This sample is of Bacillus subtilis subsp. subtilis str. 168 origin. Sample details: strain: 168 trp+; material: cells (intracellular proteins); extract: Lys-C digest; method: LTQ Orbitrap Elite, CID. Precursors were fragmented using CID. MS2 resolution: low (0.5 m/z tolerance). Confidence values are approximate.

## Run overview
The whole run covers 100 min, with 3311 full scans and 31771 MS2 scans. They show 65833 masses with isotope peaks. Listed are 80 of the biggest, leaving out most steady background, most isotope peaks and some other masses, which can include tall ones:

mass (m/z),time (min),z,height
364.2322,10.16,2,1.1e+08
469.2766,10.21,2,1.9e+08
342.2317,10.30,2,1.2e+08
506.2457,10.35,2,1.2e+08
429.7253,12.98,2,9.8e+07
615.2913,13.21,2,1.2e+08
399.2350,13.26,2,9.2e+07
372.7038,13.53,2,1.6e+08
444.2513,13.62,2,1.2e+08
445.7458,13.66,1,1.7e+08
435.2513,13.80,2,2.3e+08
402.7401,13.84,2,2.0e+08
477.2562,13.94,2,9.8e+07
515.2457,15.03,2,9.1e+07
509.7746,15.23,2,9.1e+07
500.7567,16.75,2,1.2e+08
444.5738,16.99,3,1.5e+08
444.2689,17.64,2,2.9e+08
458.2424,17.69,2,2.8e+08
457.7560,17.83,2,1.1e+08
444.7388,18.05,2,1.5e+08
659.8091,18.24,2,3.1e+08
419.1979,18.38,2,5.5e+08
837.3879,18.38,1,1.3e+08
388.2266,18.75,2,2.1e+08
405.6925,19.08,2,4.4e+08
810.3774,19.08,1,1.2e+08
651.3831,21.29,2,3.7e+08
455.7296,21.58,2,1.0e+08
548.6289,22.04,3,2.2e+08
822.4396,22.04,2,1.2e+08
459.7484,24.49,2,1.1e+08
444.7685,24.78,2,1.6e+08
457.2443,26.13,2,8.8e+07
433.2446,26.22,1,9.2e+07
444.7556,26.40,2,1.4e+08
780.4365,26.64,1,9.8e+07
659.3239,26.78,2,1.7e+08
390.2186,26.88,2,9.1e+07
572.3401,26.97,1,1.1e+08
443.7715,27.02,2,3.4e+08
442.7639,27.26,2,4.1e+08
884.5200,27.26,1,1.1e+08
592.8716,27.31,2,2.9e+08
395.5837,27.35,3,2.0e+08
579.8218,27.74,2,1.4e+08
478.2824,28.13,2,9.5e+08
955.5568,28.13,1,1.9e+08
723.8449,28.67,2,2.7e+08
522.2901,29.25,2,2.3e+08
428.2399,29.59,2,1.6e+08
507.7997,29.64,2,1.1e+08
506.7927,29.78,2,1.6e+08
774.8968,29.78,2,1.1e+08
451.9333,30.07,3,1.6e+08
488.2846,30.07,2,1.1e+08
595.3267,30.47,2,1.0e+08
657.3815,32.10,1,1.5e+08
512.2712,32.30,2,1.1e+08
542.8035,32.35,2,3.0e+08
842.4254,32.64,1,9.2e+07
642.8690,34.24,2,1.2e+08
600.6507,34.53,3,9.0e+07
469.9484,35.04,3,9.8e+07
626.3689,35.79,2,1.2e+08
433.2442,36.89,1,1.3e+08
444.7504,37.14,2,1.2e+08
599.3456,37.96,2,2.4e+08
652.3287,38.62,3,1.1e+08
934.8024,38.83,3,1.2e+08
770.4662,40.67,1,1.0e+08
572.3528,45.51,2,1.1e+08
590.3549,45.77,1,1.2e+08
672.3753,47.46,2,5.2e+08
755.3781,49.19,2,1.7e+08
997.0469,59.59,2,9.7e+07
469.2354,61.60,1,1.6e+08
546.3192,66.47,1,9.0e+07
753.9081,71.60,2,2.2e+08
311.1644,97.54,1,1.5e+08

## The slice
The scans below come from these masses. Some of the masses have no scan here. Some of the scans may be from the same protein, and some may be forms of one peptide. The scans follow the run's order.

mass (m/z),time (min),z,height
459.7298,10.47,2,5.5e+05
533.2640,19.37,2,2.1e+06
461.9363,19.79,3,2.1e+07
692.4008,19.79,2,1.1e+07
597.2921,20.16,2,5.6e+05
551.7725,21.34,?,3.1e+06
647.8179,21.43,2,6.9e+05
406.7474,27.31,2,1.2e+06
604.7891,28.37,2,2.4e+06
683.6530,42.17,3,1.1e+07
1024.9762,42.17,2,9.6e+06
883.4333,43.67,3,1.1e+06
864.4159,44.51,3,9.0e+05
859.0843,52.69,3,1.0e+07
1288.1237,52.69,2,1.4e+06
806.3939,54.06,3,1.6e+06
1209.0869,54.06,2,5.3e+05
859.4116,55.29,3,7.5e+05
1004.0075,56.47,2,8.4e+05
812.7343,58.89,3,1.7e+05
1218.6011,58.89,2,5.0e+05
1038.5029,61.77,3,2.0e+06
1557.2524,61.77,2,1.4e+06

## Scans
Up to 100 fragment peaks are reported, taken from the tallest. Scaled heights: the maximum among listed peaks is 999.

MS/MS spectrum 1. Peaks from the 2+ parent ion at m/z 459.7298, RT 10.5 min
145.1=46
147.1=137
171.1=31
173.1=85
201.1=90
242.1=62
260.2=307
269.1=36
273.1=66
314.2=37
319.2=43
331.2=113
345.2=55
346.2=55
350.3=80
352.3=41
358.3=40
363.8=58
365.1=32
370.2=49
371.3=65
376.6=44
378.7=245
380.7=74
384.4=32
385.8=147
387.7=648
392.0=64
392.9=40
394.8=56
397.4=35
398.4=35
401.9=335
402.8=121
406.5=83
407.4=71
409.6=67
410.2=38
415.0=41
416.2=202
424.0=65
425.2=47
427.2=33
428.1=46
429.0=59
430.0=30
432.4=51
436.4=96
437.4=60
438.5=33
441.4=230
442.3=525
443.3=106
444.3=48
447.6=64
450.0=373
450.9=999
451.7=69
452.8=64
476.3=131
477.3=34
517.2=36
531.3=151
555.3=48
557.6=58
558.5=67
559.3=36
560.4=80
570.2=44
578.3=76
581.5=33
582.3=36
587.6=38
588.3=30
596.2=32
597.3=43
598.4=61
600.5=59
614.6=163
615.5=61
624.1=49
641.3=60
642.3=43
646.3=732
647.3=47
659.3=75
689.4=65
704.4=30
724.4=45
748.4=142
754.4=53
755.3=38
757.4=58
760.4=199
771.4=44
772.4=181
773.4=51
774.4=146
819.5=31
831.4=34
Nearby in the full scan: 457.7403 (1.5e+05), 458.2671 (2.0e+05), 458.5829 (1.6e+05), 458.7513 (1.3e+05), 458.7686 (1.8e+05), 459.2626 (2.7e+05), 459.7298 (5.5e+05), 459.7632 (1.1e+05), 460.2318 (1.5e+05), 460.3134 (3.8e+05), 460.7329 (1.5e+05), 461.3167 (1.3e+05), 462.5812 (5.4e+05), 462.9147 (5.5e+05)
Fragment ions: 147.1 -> y1 +K, 260.2 -> y2 +L, 331.2 -> y3 +A, 531.3 -> y5 +EA, 646.3 -> y6 +D, 774.4 -> y7 +Q, 387.7 -> y7^2, 831.4 -> y8 +G, 416.2 -> y8^2, 145.1 -> b2 +SG, 273.1 -> b3 +Q, 517.2 -> b5 +DE, 588.3 -> b6 +A, 659.3 -> b7 +A, 772.4 -> b8 +L, 242.1 -> y2-H2O, 314.2 -> y3-NH3, 378.7 -> y7-H2O^2, 370.2 -> b4-H2O, 570.2 -> b6-H2O, 641.3 -> b7-H2O, 754.4 -> b8-H2O, 450.9 -> prec-H2O^2, 647.3 -> y6 iso1, 773.4 -> b8 iso1
Candidate: SGQDEAALK
Reliability: 0.99
Other candidates: none in contention

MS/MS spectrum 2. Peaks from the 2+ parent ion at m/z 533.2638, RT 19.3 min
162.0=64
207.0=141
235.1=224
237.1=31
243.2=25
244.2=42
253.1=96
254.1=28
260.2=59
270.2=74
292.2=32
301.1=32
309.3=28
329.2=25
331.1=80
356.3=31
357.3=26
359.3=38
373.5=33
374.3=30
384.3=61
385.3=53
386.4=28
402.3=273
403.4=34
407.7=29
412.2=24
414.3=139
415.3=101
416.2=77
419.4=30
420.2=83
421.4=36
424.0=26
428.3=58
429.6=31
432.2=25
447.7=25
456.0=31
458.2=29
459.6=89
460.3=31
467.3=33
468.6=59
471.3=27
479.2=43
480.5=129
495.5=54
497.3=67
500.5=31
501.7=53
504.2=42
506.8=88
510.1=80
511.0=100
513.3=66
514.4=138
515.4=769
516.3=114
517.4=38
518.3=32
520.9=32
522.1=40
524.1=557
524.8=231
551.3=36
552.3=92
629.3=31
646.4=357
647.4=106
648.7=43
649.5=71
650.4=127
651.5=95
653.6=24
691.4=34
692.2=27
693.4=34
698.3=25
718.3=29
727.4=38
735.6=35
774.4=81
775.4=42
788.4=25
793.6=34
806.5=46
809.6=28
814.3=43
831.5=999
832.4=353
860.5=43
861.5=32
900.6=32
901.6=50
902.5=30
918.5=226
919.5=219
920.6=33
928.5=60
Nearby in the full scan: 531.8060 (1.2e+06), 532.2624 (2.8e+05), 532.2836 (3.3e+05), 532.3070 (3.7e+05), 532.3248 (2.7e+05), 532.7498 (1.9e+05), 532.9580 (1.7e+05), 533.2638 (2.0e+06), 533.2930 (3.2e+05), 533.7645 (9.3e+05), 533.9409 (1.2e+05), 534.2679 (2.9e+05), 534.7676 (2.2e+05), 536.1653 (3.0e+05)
Compared with scan 1, this peptide measures about 147.07 Da heavier. Shared peaks include scan 1's y2, y3, y6, y7 and y8. Moved by the same mass: that scan's b2 to 292.2 (b3 here), b3 to 420.2 (b4 here), b8 to 919.5 (b9 here).
Fragment ions: 260.2 -> y2 +LK, 331.1 -> y3 +A, 402.3 -> y4 +A, 646.4 -> y6 +DE, 774.4 -> y7 +Q, 831.5 -> y8 +G, 918.5 -> y9 +S, 235.1 -> b2 +FS, 292.2 -> b3 +G, 420.2 -> b4 +Q, 919.5 -> b9, 243.2 -> y2-NH3, 384.3 -> y4-H2O, 513.3 -> y5-H2O, 514.4 -> y5-NH3, 718.3 -> b7-NH3, 788.4 -> b8-H2O, 207.0 -> a2, 524.1 -> prec-H2O^2, 403.4 -> y4 iso1, 647.4 -> y6 iso1, 775.4 -> y7 iso1, 832.4 -> y8 iso1, 920.6 -> b9 iso1
Candidate: FSGQDEAALK
Reliability: 0.99
Other candidates: none in contention

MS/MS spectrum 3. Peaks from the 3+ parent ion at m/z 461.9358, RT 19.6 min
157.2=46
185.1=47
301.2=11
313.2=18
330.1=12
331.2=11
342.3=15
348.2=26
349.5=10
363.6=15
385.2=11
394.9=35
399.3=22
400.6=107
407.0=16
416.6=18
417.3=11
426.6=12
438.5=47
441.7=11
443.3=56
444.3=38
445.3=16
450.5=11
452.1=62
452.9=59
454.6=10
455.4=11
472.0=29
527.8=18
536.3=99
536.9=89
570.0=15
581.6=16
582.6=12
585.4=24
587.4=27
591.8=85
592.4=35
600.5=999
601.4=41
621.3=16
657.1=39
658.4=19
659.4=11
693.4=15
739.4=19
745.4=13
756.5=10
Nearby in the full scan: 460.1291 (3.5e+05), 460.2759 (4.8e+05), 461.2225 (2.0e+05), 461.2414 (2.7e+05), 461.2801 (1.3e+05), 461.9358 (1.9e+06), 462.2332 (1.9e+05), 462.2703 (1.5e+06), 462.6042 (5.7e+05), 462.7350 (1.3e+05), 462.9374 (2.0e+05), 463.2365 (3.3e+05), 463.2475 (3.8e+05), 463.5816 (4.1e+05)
Fragment ions: 587.4 -> y5, 472.0 -> y8^2 +RQA, 536.3 -> y9^2 +E, 600.5 -> y10^2 +Q, 400.6 -> y10^3, 657.1 -> y11^2 +L, 438.5 -> y11^3, 185.1 -> b2 +AL, 399.3 -> b7^2, 591.8 -> y10-H2O^2 or y10-NH3^2
Candidate: ALQERQAELVVK
Reliability: 0.99
Other candidates: none in contention

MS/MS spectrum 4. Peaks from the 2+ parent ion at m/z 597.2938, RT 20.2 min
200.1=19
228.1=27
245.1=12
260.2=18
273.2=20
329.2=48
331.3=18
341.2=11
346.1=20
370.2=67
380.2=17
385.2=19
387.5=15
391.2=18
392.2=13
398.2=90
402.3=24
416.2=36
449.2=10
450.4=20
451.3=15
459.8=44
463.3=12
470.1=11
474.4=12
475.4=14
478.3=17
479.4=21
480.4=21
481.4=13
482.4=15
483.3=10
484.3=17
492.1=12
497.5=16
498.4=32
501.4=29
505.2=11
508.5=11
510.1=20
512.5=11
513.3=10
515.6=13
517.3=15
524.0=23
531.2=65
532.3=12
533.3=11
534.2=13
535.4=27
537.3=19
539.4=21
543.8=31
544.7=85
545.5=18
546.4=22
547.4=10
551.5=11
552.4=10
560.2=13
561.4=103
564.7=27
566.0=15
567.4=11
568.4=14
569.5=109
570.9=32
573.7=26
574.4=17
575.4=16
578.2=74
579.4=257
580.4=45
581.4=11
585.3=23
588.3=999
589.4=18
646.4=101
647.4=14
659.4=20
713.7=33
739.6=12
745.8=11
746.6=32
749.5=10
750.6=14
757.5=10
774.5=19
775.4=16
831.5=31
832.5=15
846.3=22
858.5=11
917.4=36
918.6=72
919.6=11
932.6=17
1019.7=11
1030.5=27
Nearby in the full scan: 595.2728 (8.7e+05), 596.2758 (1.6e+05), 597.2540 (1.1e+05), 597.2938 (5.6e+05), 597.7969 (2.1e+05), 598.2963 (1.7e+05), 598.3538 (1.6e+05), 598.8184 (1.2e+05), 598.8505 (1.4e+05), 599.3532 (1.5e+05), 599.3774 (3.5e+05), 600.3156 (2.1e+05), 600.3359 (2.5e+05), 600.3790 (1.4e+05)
Compared with scan 2, the neutral mass is about 128.06 Da heavier. The peaks in common include scan 2's y6, y8 and y9.
Fragment ions: 646.4 -> y6, 831.5 -> y8 +GQ, 416.2 -> y8^2, 918.6 -> y9 +S, 459.8 -> y9^2, 346.1 -> b3-NH3, 846.3 -> b8-NH3, 917.4 -> b9-NH3, 1030.5 -> b10-NH3, 588.3 -> prec-H2O^2, 647.4 -> y6 iso1, 832.5 -> y8 iso1, 919.6 -> y9 iso1
Candidate: QFSGQDEAALK
Reliability: 0.99
Other candidates: none in contention

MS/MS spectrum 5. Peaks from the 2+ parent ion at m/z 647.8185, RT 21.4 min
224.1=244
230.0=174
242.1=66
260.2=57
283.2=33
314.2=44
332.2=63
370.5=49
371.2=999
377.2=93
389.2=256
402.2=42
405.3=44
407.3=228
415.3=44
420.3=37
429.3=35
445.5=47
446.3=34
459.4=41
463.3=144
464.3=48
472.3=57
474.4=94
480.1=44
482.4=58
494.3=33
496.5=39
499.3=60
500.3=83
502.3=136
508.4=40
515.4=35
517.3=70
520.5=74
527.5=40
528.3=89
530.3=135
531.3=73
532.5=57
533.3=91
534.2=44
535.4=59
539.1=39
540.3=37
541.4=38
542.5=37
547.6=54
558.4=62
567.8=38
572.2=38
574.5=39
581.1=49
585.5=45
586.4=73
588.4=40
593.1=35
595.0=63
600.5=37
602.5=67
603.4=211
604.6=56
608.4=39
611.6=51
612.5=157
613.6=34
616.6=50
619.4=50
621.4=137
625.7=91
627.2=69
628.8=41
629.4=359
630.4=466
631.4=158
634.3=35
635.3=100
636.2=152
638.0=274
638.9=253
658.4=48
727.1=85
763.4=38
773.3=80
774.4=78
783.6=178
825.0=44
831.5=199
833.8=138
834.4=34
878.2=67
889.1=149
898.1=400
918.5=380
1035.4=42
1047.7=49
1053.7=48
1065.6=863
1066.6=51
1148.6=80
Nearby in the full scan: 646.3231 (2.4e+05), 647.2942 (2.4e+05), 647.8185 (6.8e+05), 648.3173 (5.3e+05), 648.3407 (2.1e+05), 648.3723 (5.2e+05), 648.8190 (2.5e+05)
Relative to scan 2, this peptide measures about 229.11 Da heavier. The peaks in common include scan 2's y2, y4, y8 and y9. Shifted by that mass: that scan's b9 to 1148.6 (b11 here).
Fragment ions: 260.2 -> y2 +LK, 402.2 -> y4 +AA, 831.5 -> y8, 918.5 -> y9 +S, 1065.6 -> y10 +F, 533.3 -> y10^2, 230.0 -> b2 +TQ, 377.2 -> b3 +F, 1035.4 -> b10, 1148.6 -> b11 +L, 314.2 -> y3-NH3, 407.3 -> y8-H2O^2, 621.4 -> a6, 1066.6 -> y10 iso1
Candidate: TQFSGQDEAALK
Reliability: 0.99
Other candidates: none in contention

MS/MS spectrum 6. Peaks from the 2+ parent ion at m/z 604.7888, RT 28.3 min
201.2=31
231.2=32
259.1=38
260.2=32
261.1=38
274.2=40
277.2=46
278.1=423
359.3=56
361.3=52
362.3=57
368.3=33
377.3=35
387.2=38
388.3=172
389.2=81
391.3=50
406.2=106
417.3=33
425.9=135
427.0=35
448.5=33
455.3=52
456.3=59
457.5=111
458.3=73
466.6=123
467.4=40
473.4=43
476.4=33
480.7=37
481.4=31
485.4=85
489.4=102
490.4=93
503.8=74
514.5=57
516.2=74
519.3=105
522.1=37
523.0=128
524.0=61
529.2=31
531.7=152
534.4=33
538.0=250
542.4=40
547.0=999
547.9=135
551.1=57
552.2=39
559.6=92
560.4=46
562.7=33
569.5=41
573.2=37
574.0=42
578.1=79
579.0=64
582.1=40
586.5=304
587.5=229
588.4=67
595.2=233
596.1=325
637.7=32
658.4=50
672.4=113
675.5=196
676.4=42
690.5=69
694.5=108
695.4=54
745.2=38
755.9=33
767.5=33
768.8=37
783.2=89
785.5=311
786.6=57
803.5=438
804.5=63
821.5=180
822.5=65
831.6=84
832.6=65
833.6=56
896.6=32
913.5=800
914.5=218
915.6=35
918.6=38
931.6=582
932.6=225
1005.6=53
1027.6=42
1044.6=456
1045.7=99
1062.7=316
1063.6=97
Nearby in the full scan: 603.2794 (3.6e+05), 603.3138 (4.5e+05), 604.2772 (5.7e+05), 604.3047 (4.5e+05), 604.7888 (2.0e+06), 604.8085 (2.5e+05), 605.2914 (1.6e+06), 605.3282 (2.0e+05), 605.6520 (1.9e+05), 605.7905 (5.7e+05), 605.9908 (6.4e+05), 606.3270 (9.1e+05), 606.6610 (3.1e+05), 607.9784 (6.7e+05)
Fragment ions: 278.1 -> y2 +MQ, 519.3 -> y4 +LQ, 675.5 -> y5 +R, 803.5 -> y6 +Q, 932.6 -> y7 +E, 277.2 -> b2 +EF, 534.4 -> b4 +EQ, 690.5 -> b5 +R, 931.6 -> b7 +LQ, 1062.7 -> b8 +M, 658.4 -> y5-NH3, 259.1 -> b2-H2O, 516.2 -> b4-H2O, 672.4 -> b5-H2O, 785.5 -> b6-H2O, 913.5 -> b7-H2O, 1044.6 -> b8-H2O, 388.3 -> b3-H2O or y3-H2O, 406.2 -> y3 or b3, 596.1 -> prec-H2O^2, 676.4 -> y5 iso1, 804.5 -> y6 iso1, 1045.7 -> b8-H2O iso1, 1063.6 -> b8 iso1
Candidate: EFEQRLQMQ
Reliability: 0.98
Other candidates: none in contention

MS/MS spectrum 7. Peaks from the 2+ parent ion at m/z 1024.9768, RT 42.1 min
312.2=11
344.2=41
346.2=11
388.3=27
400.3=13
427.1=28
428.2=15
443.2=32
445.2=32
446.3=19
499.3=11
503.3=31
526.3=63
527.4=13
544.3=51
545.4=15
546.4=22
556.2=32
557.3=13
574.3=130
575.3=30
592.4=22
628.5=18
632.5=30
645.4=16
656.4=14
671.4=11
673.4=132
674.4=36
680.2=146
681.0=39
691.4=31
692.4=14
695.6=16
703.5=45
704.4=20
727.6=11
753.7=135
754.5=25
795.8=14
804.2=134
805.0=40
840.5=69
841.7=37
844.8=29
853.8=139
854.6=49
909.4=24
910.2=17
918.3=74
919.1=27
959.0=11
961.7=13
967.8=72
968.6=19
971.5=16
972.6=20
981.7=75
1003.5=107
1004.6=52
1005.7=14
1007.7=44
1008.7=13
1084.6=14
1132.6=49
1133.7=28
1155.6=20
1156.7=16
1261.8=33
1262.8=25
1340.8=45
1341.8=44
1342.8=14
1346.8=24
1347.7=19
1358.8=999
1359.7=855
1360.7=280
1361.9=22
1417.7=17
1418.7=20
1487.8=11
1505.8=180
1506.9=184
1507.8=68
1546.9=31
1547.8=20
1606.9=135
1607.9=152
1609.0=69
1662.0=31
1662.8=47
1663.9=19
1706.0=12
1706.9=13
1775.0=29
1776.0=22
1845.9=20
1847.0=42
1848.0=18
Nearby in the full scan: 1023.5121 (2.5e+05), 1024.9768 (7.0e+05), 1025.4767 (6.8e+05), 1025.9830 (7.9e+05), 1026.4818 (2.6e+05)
Fragment ions: 388.3 -> y4, 503.3 -> y5 +D, 632.5 -> y6 +E, 703.5 -> y7 +A, 840.5 -> y8 +H, 1003.5 -> y9 +Y, 1132.6 -> y10 +E, 1261.8 -> y11 +E, 1358.8 -> y12 +P, 680.2 -> y12^2, 1505.8 -> y13 +F, 753.7 -> y13^2, 1606.9 -> y14 +T, 804.2 -> y14^2, 853.8 -> y15^2 +V, 344.2 -> b3 +DVE, 443.2 -> b4 +V, 544.3 -> b5 +T, 691.4 -> b6 +F, 1346.8 -> b11, 1417.7 -> b12 +A, 1845.9 -> b16, 1340.8 -> y12-H2O, 526.3 -> b5-H2O, 673.4 -> b6-H2O, 527.4 -> b5-H2O iso1, 545.4 -> b5 iso1, 674.4 -> b6-H2O iso1, 692.4 -> b6 iso1, 704.4 -> y7 iso1, 841.7 -> y8 iso1, 1004.6 -> y9 iso1, 1133.7 -> y10 iso1, 1262.8 -> y11 iso1, 1341.8 -> y12-H2O iso1, 1347.7 -> b11 iso1, 1359.7 -> y12 iso1, 1506.9 -> y13 iso1, 1607.9 -> y14 iso1
Candidate: DVEVTFPEEYHAEDLAGK
Reliability: 0.99
Other candidates: none in contention

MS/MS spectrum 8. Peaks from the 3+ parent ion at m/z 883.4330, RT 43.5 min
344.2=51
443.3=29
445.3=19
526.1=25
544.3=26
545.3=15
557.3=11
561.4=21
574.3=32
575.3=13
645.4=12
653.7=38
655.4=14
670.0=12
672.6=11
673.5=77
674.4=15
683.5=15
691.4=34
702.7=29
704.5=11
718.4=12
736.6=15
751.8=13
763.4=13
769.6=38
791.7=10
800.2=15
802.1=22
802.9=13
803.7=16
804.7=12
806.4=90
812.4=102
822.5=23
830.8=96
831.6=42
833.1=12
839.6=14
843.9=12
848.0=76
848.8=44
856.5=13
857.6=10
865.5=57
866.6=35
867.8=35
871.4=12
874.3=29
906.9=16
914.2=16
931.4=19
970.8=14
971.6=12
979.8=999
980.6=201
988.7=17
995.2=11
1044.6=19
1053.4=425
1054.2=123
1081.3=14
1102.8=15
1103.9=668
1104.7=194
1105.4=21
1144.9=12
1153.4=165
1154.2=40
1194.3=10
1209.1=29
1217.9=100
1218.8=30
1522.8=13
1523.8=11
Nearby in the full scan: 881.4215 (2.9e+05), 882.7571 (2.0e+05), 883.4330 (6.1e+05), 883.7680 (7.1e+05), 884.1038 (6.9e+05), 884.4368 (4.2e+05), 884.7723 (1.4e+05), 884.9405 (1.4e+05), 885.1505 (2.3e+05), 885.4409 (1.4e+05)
Against scan 7, the neutral mass is about 599.34 Da heavier. The peaks in common include scan 7's b3, b4 and b6. Shifted by that mass, divided by the ion's charge: scan 7's y12^2 to 979.8 (y17^2 here), y13^2 to 1053.4 (y18^2 here), y14^2 to 1103.9 (y19^2 here), y15^2 to 1153.4 (y20^2 here).
Fragment ions: 561.4 -> y5, 874.3 -> y8 +AGK(+57.02), 802.1 -> y14^2, 979.8 -> y17^2 +PEE, 1053.4 -> y18^2 +F, 702.7 -> y18^3, 1103.9 -> y19^2 +T, 1153.4 -> y20^2 +V, 1217.9 -> y21^2 +E, 812.4 -> y21^3, 344.2 -> b3 +DVE, 443.3 -> b4 +V, 691.4 -> b6 +TF, 831.6 -> b14^2, 526.1 -> b5-H2O, 673.5 -> b6-H2O, 822.5 -> b14-H2O^2, 806.4 -> y21-H2O^3 or y21-NH3^3, 674.4 -> b6-H2O iso1
Candidate: DVEVTFPEEYHAEDLAGK(+57.02)PAVFK
Reliability: 0.65
Other candidates: none in contention

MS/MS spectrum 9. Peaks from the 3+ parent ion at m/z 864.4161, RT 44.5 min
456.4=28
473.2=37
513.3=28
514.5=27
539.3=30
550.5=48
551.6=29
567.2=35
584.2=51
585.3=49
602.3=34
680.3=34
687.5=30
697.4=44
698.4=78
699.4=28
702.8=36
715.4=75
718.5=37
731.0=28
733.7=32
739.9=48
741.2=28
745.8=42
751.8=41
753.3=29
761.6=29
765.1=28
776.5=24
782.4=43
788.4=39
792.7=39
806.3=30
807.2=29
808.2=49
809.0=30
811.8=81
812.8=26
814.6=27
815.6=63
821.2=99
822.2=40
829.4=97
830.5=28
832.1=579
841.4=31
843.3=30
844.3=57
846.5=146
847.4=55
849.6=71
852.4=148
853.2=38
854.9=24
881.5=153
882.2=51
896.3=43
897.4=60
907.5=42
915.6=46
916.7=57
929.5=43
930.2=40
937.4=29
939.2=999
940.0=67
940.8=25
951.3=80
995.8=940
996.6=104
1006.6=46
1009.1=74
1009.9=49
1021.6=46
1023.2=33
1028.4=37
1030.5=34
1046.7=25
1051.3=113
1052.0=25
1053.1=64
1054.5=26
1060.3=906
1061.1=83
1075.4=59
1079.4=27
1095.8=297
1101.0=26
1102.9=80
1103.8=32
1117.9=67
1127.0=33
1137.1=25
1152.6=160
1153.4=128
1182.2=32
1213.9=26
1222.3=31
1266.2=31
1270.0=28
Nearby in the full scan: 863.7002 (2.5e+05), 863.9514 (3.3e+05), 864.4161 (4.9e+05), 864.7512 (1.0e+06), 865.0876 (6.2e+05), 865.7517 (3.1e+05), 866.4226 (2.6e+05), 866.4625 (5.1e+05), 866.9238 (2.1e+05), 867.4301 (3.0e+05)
Fragment ions: 832.1 -> y14^2, 881.5 -> y15^2 +V, 939.2 -> y16^2 +D, 995.8 -> y17^2 +I, 1060.3 -> y18^2 +E, 1095.8 -> y19^2 +A, 1152.6 -> y20^2 +N, 811.8 -> y21^3 +E, 473.2 -> b5, 602.3 -> b6 +E, 715.4 -> b7 +I, 929.5 -> b9 +DV, 1051.3 -> y18-H2O^2
Candidate: ASENAEIDVPQAM(+15.99)VDTELDRMLK
Reliability: 0.80
Other candidates: ASENAEIDVPQAMVDTELDRM(+15.99)LK, 0.10
Localization is not certain.

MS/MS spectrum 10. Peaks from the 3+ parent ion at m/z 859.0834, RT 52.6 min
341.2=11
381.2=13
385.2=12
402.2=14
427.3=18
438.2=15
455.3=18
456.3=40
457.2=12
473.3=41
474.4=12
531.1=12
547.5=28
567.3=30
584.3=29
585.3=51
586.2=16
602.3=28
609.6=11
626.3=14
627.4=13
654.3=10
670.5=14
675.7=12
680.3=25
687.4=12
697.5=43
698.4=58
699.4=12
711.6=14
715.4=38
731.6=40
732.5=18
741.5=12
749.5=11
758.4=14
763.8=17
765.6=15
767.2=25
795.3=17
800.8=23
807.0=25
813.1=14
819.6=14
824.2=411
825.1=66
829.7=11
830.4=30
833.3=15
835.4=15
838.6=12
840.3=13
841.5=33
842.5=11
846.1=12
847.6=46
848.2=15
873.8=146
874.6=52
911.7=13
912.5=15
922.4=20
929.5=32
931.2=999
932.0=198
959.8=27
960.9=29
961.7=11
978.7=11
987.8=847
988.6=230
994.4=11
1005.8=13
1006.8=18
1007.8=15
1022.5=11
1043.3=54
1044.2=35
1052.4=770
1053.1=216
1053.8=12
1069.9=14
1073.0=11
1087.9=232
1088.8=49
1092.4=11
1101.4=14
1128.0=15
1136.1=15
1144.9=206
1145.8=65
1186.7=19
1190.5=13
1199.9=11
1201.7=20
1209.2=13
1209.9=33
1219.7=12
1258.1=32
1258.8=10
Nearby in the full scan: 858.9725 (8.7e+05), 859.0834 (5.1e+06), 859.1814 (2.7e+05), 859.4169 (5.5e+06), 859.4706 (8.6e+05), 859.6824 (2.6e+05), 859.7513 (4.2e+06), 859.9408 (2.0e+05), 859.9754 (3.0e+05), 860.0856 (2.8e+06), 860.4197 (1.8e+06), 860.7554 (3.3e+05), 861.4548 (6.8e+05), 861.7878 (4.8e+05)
Fragment ions: 547.5 -> y4, 824.2 -> y14^2, 873.8 -> y15^2 +V, 931.2 -> y16^2 +D, 987.8 -> y17^2 +I, 1052.4 -> y18^2 +E, 1087.9 -> y19^2 +A, 1144.9 -> y20^2 +N, 473.3 -> b5, 602.3 -> b6 +E, 715.4 -> b7 +I, 830.4 -> b8 +D, 929.5 -> b9 +V, 456.3 -> b5-NH3, 584.3 -> b6-H2O, 697.5 -> b7-H2O, 457.2 -> b5-NH3 iso1, 474.4 -> b5 iso1
Candidate: ASENAEIDVPQAMVDTELDRMLK
Reliability: 0.99
Other candidates: none in contention

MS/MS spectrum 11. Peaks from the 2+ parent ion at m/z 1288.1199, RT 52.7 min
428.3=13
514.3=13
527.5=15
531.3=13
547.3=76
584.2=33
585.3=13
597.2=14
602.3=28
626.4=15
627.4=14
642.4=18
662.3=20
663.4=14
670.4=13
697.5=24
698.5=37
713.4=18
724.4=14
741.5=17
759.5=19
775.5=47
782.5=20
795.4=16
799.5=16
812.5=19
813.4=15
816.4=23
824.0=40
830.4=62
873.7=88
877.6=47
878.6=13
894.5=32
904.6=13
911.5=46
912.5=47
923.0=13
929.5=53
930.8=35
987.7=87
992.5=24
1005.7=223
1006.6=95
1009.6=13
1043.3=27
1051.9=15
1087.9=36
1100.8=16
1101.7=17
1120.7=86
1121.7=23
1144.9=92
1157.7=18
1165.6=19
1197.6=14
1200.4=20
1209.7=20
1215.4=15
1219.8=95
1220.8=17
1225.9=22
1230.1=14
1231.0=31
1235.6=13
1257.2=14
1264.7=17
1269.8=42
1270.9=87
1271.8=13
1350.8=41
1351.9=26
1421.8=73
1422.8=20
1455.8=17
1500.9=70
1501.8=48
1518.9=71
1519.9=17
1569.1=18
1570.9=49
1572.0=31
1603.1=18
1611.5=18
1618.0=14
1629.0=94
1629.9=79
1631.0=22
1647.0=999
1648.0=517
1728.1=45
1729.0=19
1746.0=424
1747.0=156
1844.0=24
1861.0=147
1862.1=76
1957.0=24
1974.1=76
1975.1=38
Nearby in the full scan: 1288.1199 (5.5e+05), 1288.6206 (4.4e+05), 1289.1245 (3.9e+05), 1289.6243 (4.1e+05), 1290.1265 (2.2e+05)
Same neutral mass as scan 10, at another charge and at about the same time. Recurring here: that scan's b6, b8, b9, y4, y14^2, y15^2, y19^2 and y20^2.
Fragment ions: 547.3 -> y4, 775.5 -> y6 +LD, 904.6 -> y7 +E, 1005.7 -> y8 +T, 1120.7 -> y9 +D, 1219.8 -> y10 +V, 1350.8 -> y11 +M, 1421.8 -> y12 +A, 1647.0 -> y14 +PQ, 824.0 -> y14^2, 1746.0 -> y15 +V, 873.7 -> y15^2, 1861.0 -> y16 +D, 1974.1 -> y17 +I, 1087.9 -> y19^2 +AE, 1144.9 -> y20^2 +N, 602.3 -> b6, 830.4 -> b8 +ID, 929.5 -> b9 +V, 1455.8 -> b14, 1570.9 -> b15 +D, 1629.0 -> y14-H2O, 1728.1 -> y15-H2O, 1844.0 -> y16-NH3, 1957.0 -> y17-NH3, 1043.3 -> y18-H2O^2, 584.2 -> b6-H2O, 697.5 -> b7-H2O, 698.5 -> b7-NH3, 911.5 -> b9-H2O, 912.5 -> b9-NH3, 987.7 -> y8-H2O or y17^2, 1006.6 -> y8 iso1, 1121.7 -> y9 iso1, 1220.8 -> y10 iso1, 1351.9 -> y11 iso1, 1422.8 -> y12 iso1, 1572.0 -> b15 iso1, 1648.0 -> y14 iso1, 1747.0 -> y15 iso1, 1862.1 -> y16 iso1, 1975.1 -> y17 iso1
Candidate: ASENAEIDVPQAMVDTELDRMLK
Reliability: 0.99
Other candidates: none in contention

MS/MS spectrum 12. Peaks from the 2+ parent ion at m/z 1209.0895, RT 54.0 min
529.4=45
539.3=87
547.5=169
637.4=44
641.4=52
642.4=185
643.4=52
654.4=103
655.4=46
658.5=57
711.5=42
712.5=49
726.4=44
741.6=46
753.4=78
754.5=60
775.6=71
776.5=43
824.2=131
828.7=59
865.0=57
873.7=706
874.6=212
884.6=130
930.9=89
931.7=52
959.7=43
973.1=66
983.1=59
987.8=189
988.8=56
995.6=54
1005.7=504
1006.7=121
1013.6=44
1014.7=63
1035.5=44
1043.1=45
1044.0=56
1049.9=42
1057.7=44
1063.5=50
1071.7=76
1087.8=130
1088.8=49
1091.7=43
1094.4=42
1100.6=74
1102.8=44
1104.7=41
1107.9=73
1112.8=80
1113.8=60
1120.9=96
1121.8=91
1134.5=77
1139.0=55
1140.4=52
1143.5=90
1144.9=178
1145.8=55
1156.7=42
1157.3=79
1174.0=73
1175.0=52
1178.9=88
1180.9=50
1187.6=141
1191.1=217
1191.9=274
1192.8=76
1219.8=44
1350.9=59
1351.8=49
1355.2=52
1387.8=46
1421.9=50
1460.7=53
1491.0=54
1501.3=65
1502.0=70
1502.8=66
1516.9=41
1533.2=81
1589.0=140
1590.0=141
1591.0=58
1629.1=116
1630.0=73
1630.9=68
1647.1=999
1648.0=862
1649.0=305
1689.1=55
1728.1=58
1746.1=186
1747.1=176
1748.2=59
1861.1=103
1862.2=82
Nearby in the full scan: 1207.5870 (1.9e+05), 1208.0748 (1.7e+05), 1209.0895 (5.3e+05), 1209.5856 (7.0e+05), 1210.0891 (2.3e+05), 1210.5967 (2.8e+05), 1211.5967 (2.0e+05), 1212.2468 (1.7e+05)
Relative to scan 11, this peptide measures about 158.06 Da lighter. Recurring here: scan 11's y12, y14, y14^2, y15, y15^2, y16, y19^2 and y20^2.
Fragment ions: 547.5 -> y4, 775.6 -> y6 +LD, 1005.7 -> y8 +TE, 1120.9 -> y9 +D, 1219.8 -> y10 +V, 1350.9 -> y11 +M, 1421.9 -> y12 +A, 1647.1 -> y14 +PQ, 824.2 -> y14^2, 1746.1 -> y15 +V, 873.7 -> y15^2, 1861.1 -> y16 +D, 1087.8 -> y19^2 +AEI, 1144.9 -> y20^2 +N, 1102.8 -> y9-H2O, 1629.1 -> y14-H2O, 539.3 -> b5-H2O, 654.4 -> b6-H2O, 753.4 -> b7-H2O, 987.8 -> y17^2 or y8-H2O, 776.5 -> y6 iso1, 1006.7 -> y8 iso1, 1351.8 -> y11 iso1, 1648.0 -> y14 iso1, 1747.1 -> y15 iso1, 1862.2 -> y16 iso1
Candidate: ENAEIDVPQAMVDTELDRMLK
Reliability: 0.99
Other candidates: none in contention

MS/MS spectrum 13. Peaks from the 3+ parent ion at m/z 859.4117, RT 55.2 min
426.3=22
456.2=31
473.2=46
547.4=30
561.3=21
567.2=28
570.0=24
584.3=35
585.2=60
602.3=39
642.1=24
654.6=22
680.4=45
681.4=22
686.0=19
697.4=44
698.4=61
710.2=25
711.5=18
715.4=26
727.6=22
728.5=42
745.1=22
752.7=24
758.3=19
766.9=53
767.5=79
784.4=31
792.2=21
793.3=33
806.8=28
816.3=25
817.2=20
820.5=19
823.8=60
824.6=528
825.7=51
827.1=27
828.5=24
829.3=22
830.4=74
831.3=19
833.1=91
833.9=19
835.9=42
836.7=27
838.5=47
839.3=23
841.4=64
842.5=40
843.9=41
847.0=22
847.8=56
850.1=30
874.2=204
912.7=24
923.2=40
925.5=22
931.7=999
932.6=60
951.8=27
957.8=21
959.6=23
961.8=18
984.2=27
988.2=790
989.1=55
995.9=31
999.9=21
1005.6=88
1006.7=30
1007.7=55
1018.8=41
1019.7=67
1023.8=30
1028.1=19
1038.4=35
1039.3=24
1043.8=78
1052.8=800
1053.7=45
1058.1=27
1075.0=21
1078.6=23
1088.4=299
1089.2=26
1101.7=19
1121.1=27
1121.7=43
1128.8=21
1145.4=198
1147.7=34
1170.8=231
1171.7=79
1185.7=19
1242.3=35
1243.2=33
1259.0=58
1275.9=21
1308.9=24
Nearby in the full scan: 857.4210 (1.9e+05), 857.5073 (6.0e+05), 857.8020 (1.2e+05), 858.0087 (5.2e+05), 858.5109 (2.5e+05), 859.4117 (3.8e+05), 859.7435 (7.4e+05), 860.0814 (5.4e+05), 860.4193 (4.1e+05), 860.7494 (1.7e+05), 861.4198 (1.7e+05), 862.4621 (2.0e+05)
Compared with scan 10, this peptide measures about 0.98 Da heavier. Shared peaks include that scan's y4, y14^2, y15^2, y16^2, y17^2, y18^2, y19^2 and y20^2.
Fragment ions: 547.4 -> y4, 1005.6 -> y8, 824.6 -> y14^2, 874.2 -> y15^2 +V, 931.7 -> y16^2 +D, 988.2 -> y17^2 +I, 1052.8 -> y18^2 +E, 1088.4 -> y19^2 +A, 1145.4 -> y20^2 +N, 473.2 -> b5, 602.3 -> b6 +E, 715.4 -> b7 +I, 830.4 -> b8 +D, 831.3 -> b8 iso1, 1006.7 -> y8 iso1
Candidate: ASENAEIDVPQ(+0.98)AMVDTELDRMLK
Reliability: 0.65
Other candidates: none in contention

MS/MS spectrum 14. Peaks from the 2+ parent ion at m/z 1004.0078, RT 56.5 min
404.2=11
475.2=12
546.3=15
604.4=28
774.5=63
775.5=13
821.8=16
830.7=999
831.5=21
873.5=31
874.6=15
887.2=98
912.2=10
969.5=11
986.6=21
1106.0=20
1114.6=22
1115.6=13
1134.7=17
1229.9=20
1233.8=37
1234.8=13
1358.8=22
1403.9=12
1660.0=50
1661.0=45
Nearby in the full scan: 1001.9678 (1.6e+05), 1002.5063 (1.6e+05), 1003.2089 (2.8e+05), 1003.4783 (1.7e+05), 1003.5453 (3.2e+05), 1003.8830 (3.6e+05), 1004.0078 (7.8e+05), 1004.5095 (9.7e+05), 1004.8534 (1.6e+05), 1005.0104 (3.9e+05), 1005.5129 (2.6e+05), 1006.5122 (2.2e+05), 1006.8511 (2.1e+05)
Fragment ions: 404.2 -> y4, 604.4 -> y6 +EA, 774.5 -> y8 +GL, 873.5 -> y9 +V, 986.6 -> y10 +L, 1114.6 -> y11 +Q, 1358.8 -> y13 +ED, 1660.0 -> y16 +PGF, 830.7 -> y16^2, 887.2 -> y17^2 +I, 1134.7 -> b10, 1233.8 -> b11 +V, 1403.9 -> b13 +GL, 1661.0 -> b16 +EAG, 775.5 -> y8 iso1, 874.6 -> y9 iso1, 1115.6 -> y11 iso1, 1234.8 -> b11 iso1
Candidate: SFIPGFEDQLVGLEAGAEK
Reliability: 0.99
Other candidates: none in contention

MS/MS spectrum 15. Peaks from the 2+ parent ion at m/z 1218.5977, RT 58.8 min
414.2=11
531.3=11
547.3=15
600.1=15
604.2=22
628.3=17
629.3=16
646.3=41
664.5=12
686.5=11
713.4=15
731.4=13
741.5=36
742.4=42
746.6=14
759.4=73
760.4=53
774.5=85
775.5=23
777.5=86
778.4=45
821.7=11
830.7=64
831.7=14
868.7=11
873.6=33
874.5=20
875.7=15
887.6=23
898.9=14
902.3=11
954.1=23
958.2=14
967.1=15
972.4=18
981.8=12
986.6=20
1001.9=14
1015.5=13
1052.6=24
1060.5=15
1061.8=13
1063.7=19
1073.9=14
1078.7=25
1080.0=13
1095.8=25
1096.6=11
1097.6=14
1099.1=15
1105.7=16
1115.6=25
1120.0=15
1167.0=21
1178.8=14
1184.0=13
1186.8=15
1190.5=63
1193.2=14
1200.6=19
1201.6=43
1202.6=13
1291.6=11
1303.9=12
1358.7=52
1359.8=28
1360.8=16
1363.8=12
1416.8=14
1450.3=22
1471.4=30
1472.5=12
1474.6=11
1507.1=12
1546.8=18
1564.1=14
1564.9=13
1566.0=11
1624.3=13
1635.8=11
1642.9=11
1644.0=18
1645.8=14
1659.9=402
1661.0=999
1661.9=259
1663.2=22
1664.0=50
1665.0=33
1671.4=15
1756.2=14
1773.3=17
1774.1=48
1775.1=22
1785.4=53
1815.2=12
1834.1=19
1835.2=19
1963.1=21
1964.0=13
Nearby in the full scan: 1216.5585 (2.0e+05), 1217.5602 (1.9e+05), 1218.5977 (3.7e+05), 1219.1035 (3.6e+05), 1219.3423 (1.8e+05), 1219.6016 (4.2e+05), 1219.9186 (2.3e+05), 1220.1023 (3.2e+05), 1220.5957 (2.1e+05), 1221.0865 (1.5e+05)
Compared with scan 14, this peptide measures about 429.18 Da heavier. The peaks in common include scan 14's y8, y9, y10, y13, y16 and y16^2.
Fragment ions: 774.5 -> y8, 873.6 -> y9 +V, 986.6 -> y10 +L, 1358.7 -> y13 +EDQ, 1659.9 -> y16 +PGF, 830.7 -> y16^2, 777.5 -> b8, 874.5 -> b9 +P, 1078.7 -> b11 +GF, 646.3 -> b7-H2O, 759.4 -> b8-H2O, 775.5 -> y8 iso1, 778.4 -> b8 iso1, 1359.8 -> y13 iso1
Candidate: EVGSGSFIPGFEDQLVGLEAGAEK
Reliability: 0.90
Other candidates: none in contention

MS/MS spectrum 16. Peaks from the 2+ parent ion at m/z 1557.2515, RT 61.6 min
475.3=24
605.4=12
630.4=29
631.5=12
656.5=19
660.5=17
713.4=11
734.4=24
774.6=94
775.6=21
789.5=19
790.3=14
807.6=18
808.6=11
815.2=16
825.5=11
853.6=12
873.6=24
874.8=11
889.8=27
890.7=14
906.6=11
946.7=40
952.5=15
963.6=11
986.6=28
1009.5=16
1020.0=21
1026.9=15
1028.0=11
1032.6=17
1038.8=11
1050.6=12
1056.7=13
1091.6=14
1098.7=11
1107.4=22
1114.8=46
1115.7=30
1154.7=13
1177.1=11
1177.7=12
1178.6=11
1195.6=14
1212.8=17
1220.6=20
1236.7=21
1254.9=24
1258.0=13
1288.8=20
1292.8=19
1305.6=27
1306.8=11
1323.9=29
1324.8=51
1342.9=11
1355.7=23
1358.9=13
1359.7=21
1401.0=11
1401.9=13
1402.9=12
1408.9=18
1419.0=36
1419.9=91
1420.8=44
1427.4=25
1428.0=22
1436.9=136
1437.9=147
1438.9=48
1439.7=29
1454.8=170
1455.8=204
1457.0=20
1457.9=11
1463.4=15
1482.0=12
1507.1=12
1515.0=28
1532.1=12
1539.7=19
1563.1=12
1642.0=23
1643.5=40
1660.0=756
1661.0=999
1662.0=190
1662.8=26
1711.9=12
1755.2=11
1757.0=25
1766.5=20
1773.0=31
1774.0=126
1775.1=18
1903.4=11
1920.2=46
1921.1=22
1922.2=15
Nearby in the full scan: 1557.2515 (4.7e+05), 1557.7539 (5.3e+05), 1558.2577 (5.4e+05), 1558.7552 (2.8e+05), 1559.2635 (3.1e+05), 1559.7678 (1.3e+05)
Compared with scan 15, the neutral mass is about 677.31 Da heavier. The peaks in common include scan 15's y8, y9, y10 and y16. Moved by the same mass: that scan's b8 to 1454.8 (b14 here).
Fragment ions: 475.3 -> y5, 774.6 -> y8 +GLE, 873.6 -> y9 +V, 986.6 -> y10 +L, 1114.8 -> y11 +Q, 1660.0 -> y16, 1773.0 -> y17 +I, 1920.2 -> y18 +F, 1454.8 -> b14, 1642.0 -> y16-H2O, 1324.8 -> b13-NH3, 1436.9 -> b14-H2O, 1437.9 -> b14-NH3, 775.6 -> y8 iso1, 1115.7 -> y11 iso1, 1438.9 -> b14-NH3 iso1, 1921.1 -> y18 iso1
Candidate: AENYSLEVGSGSFIPGFEDQLVGLEAGAEK
Reliability: 0.99
Other candidates: none in contention

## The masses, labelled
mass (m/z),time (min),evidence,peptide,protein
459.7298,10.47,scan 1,SGQDEAALK,tig
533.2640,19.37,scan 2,FSGQDEAALK,tig
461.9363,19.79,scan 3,ALQERQAELVVK,tig
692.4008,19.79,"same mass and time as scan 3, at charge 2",ALQERQAELVVK,tig
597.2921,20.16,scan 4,QFSGQDEAALK,tig
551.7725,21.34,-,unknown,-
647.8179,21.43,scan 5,TQFSGQDEAALK,tig
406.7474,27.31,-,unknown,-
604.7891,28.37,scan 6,EFEQRLQMQ,tig
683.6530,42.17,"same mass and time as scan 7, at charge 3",DVEVTFPEEYHAEDLAGK,tig
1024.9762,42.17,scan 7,DVEVTFPEEYHAEDLAGK,tig
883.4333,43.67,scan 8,DVEVTFPEEYHAEDLAGK(+57.02)PAVFK (uncertain),"tig, if the peptide is right"
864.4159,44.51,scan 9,ASENAEIDVPQAM(+15.99)VDTELDRMLK (site uncertain),tig
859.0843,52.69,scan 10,ASENAEIDVPQAMVDTELDRMLK,tig
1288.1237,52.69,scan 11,ASENAEIDVPQAMVDTELDRMLK,tig
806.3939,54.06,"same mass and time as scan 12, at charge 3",ENAEIDVPQAMVDTELDRMLK,tig
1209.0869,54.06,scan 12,ENAEIDVPQAMVDTELDRMLK,tig
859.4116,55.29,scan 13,ASENAEIDVPQ(+0.98)AMVDTELDRMLK (uncertain),"tig, if the peptide is right"
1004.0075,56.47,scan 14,SFIPGFEDQLVGLEAGAEK,tig
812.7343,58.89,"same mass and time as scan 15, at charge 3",EVGSGSFIPGFEDQLVGLEAGAEK,tig
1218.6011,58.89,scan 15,EVGSGSFIPGFEDQLVGLEAGAEK,tig
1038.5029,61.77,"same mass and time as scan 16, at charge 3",AENYSLEVGSGSFIPGFEDQLVGLEAGAEK,tig
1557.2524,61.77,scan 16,AENYSLEVGSGSFIPGFEDQLVGLEAGAEK,tig

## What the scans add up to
- Scans 1, 2, 3, 4, 5, 6, 7, 9, 10, 11, 12, 14, 15 and 16: 12 peptides of Trigger factor (tig, P80698). These scans cover residues 144-155, 184-231, 296-327 and 335-346 of its 424 residues. Scans 8 and 13 may belong here too.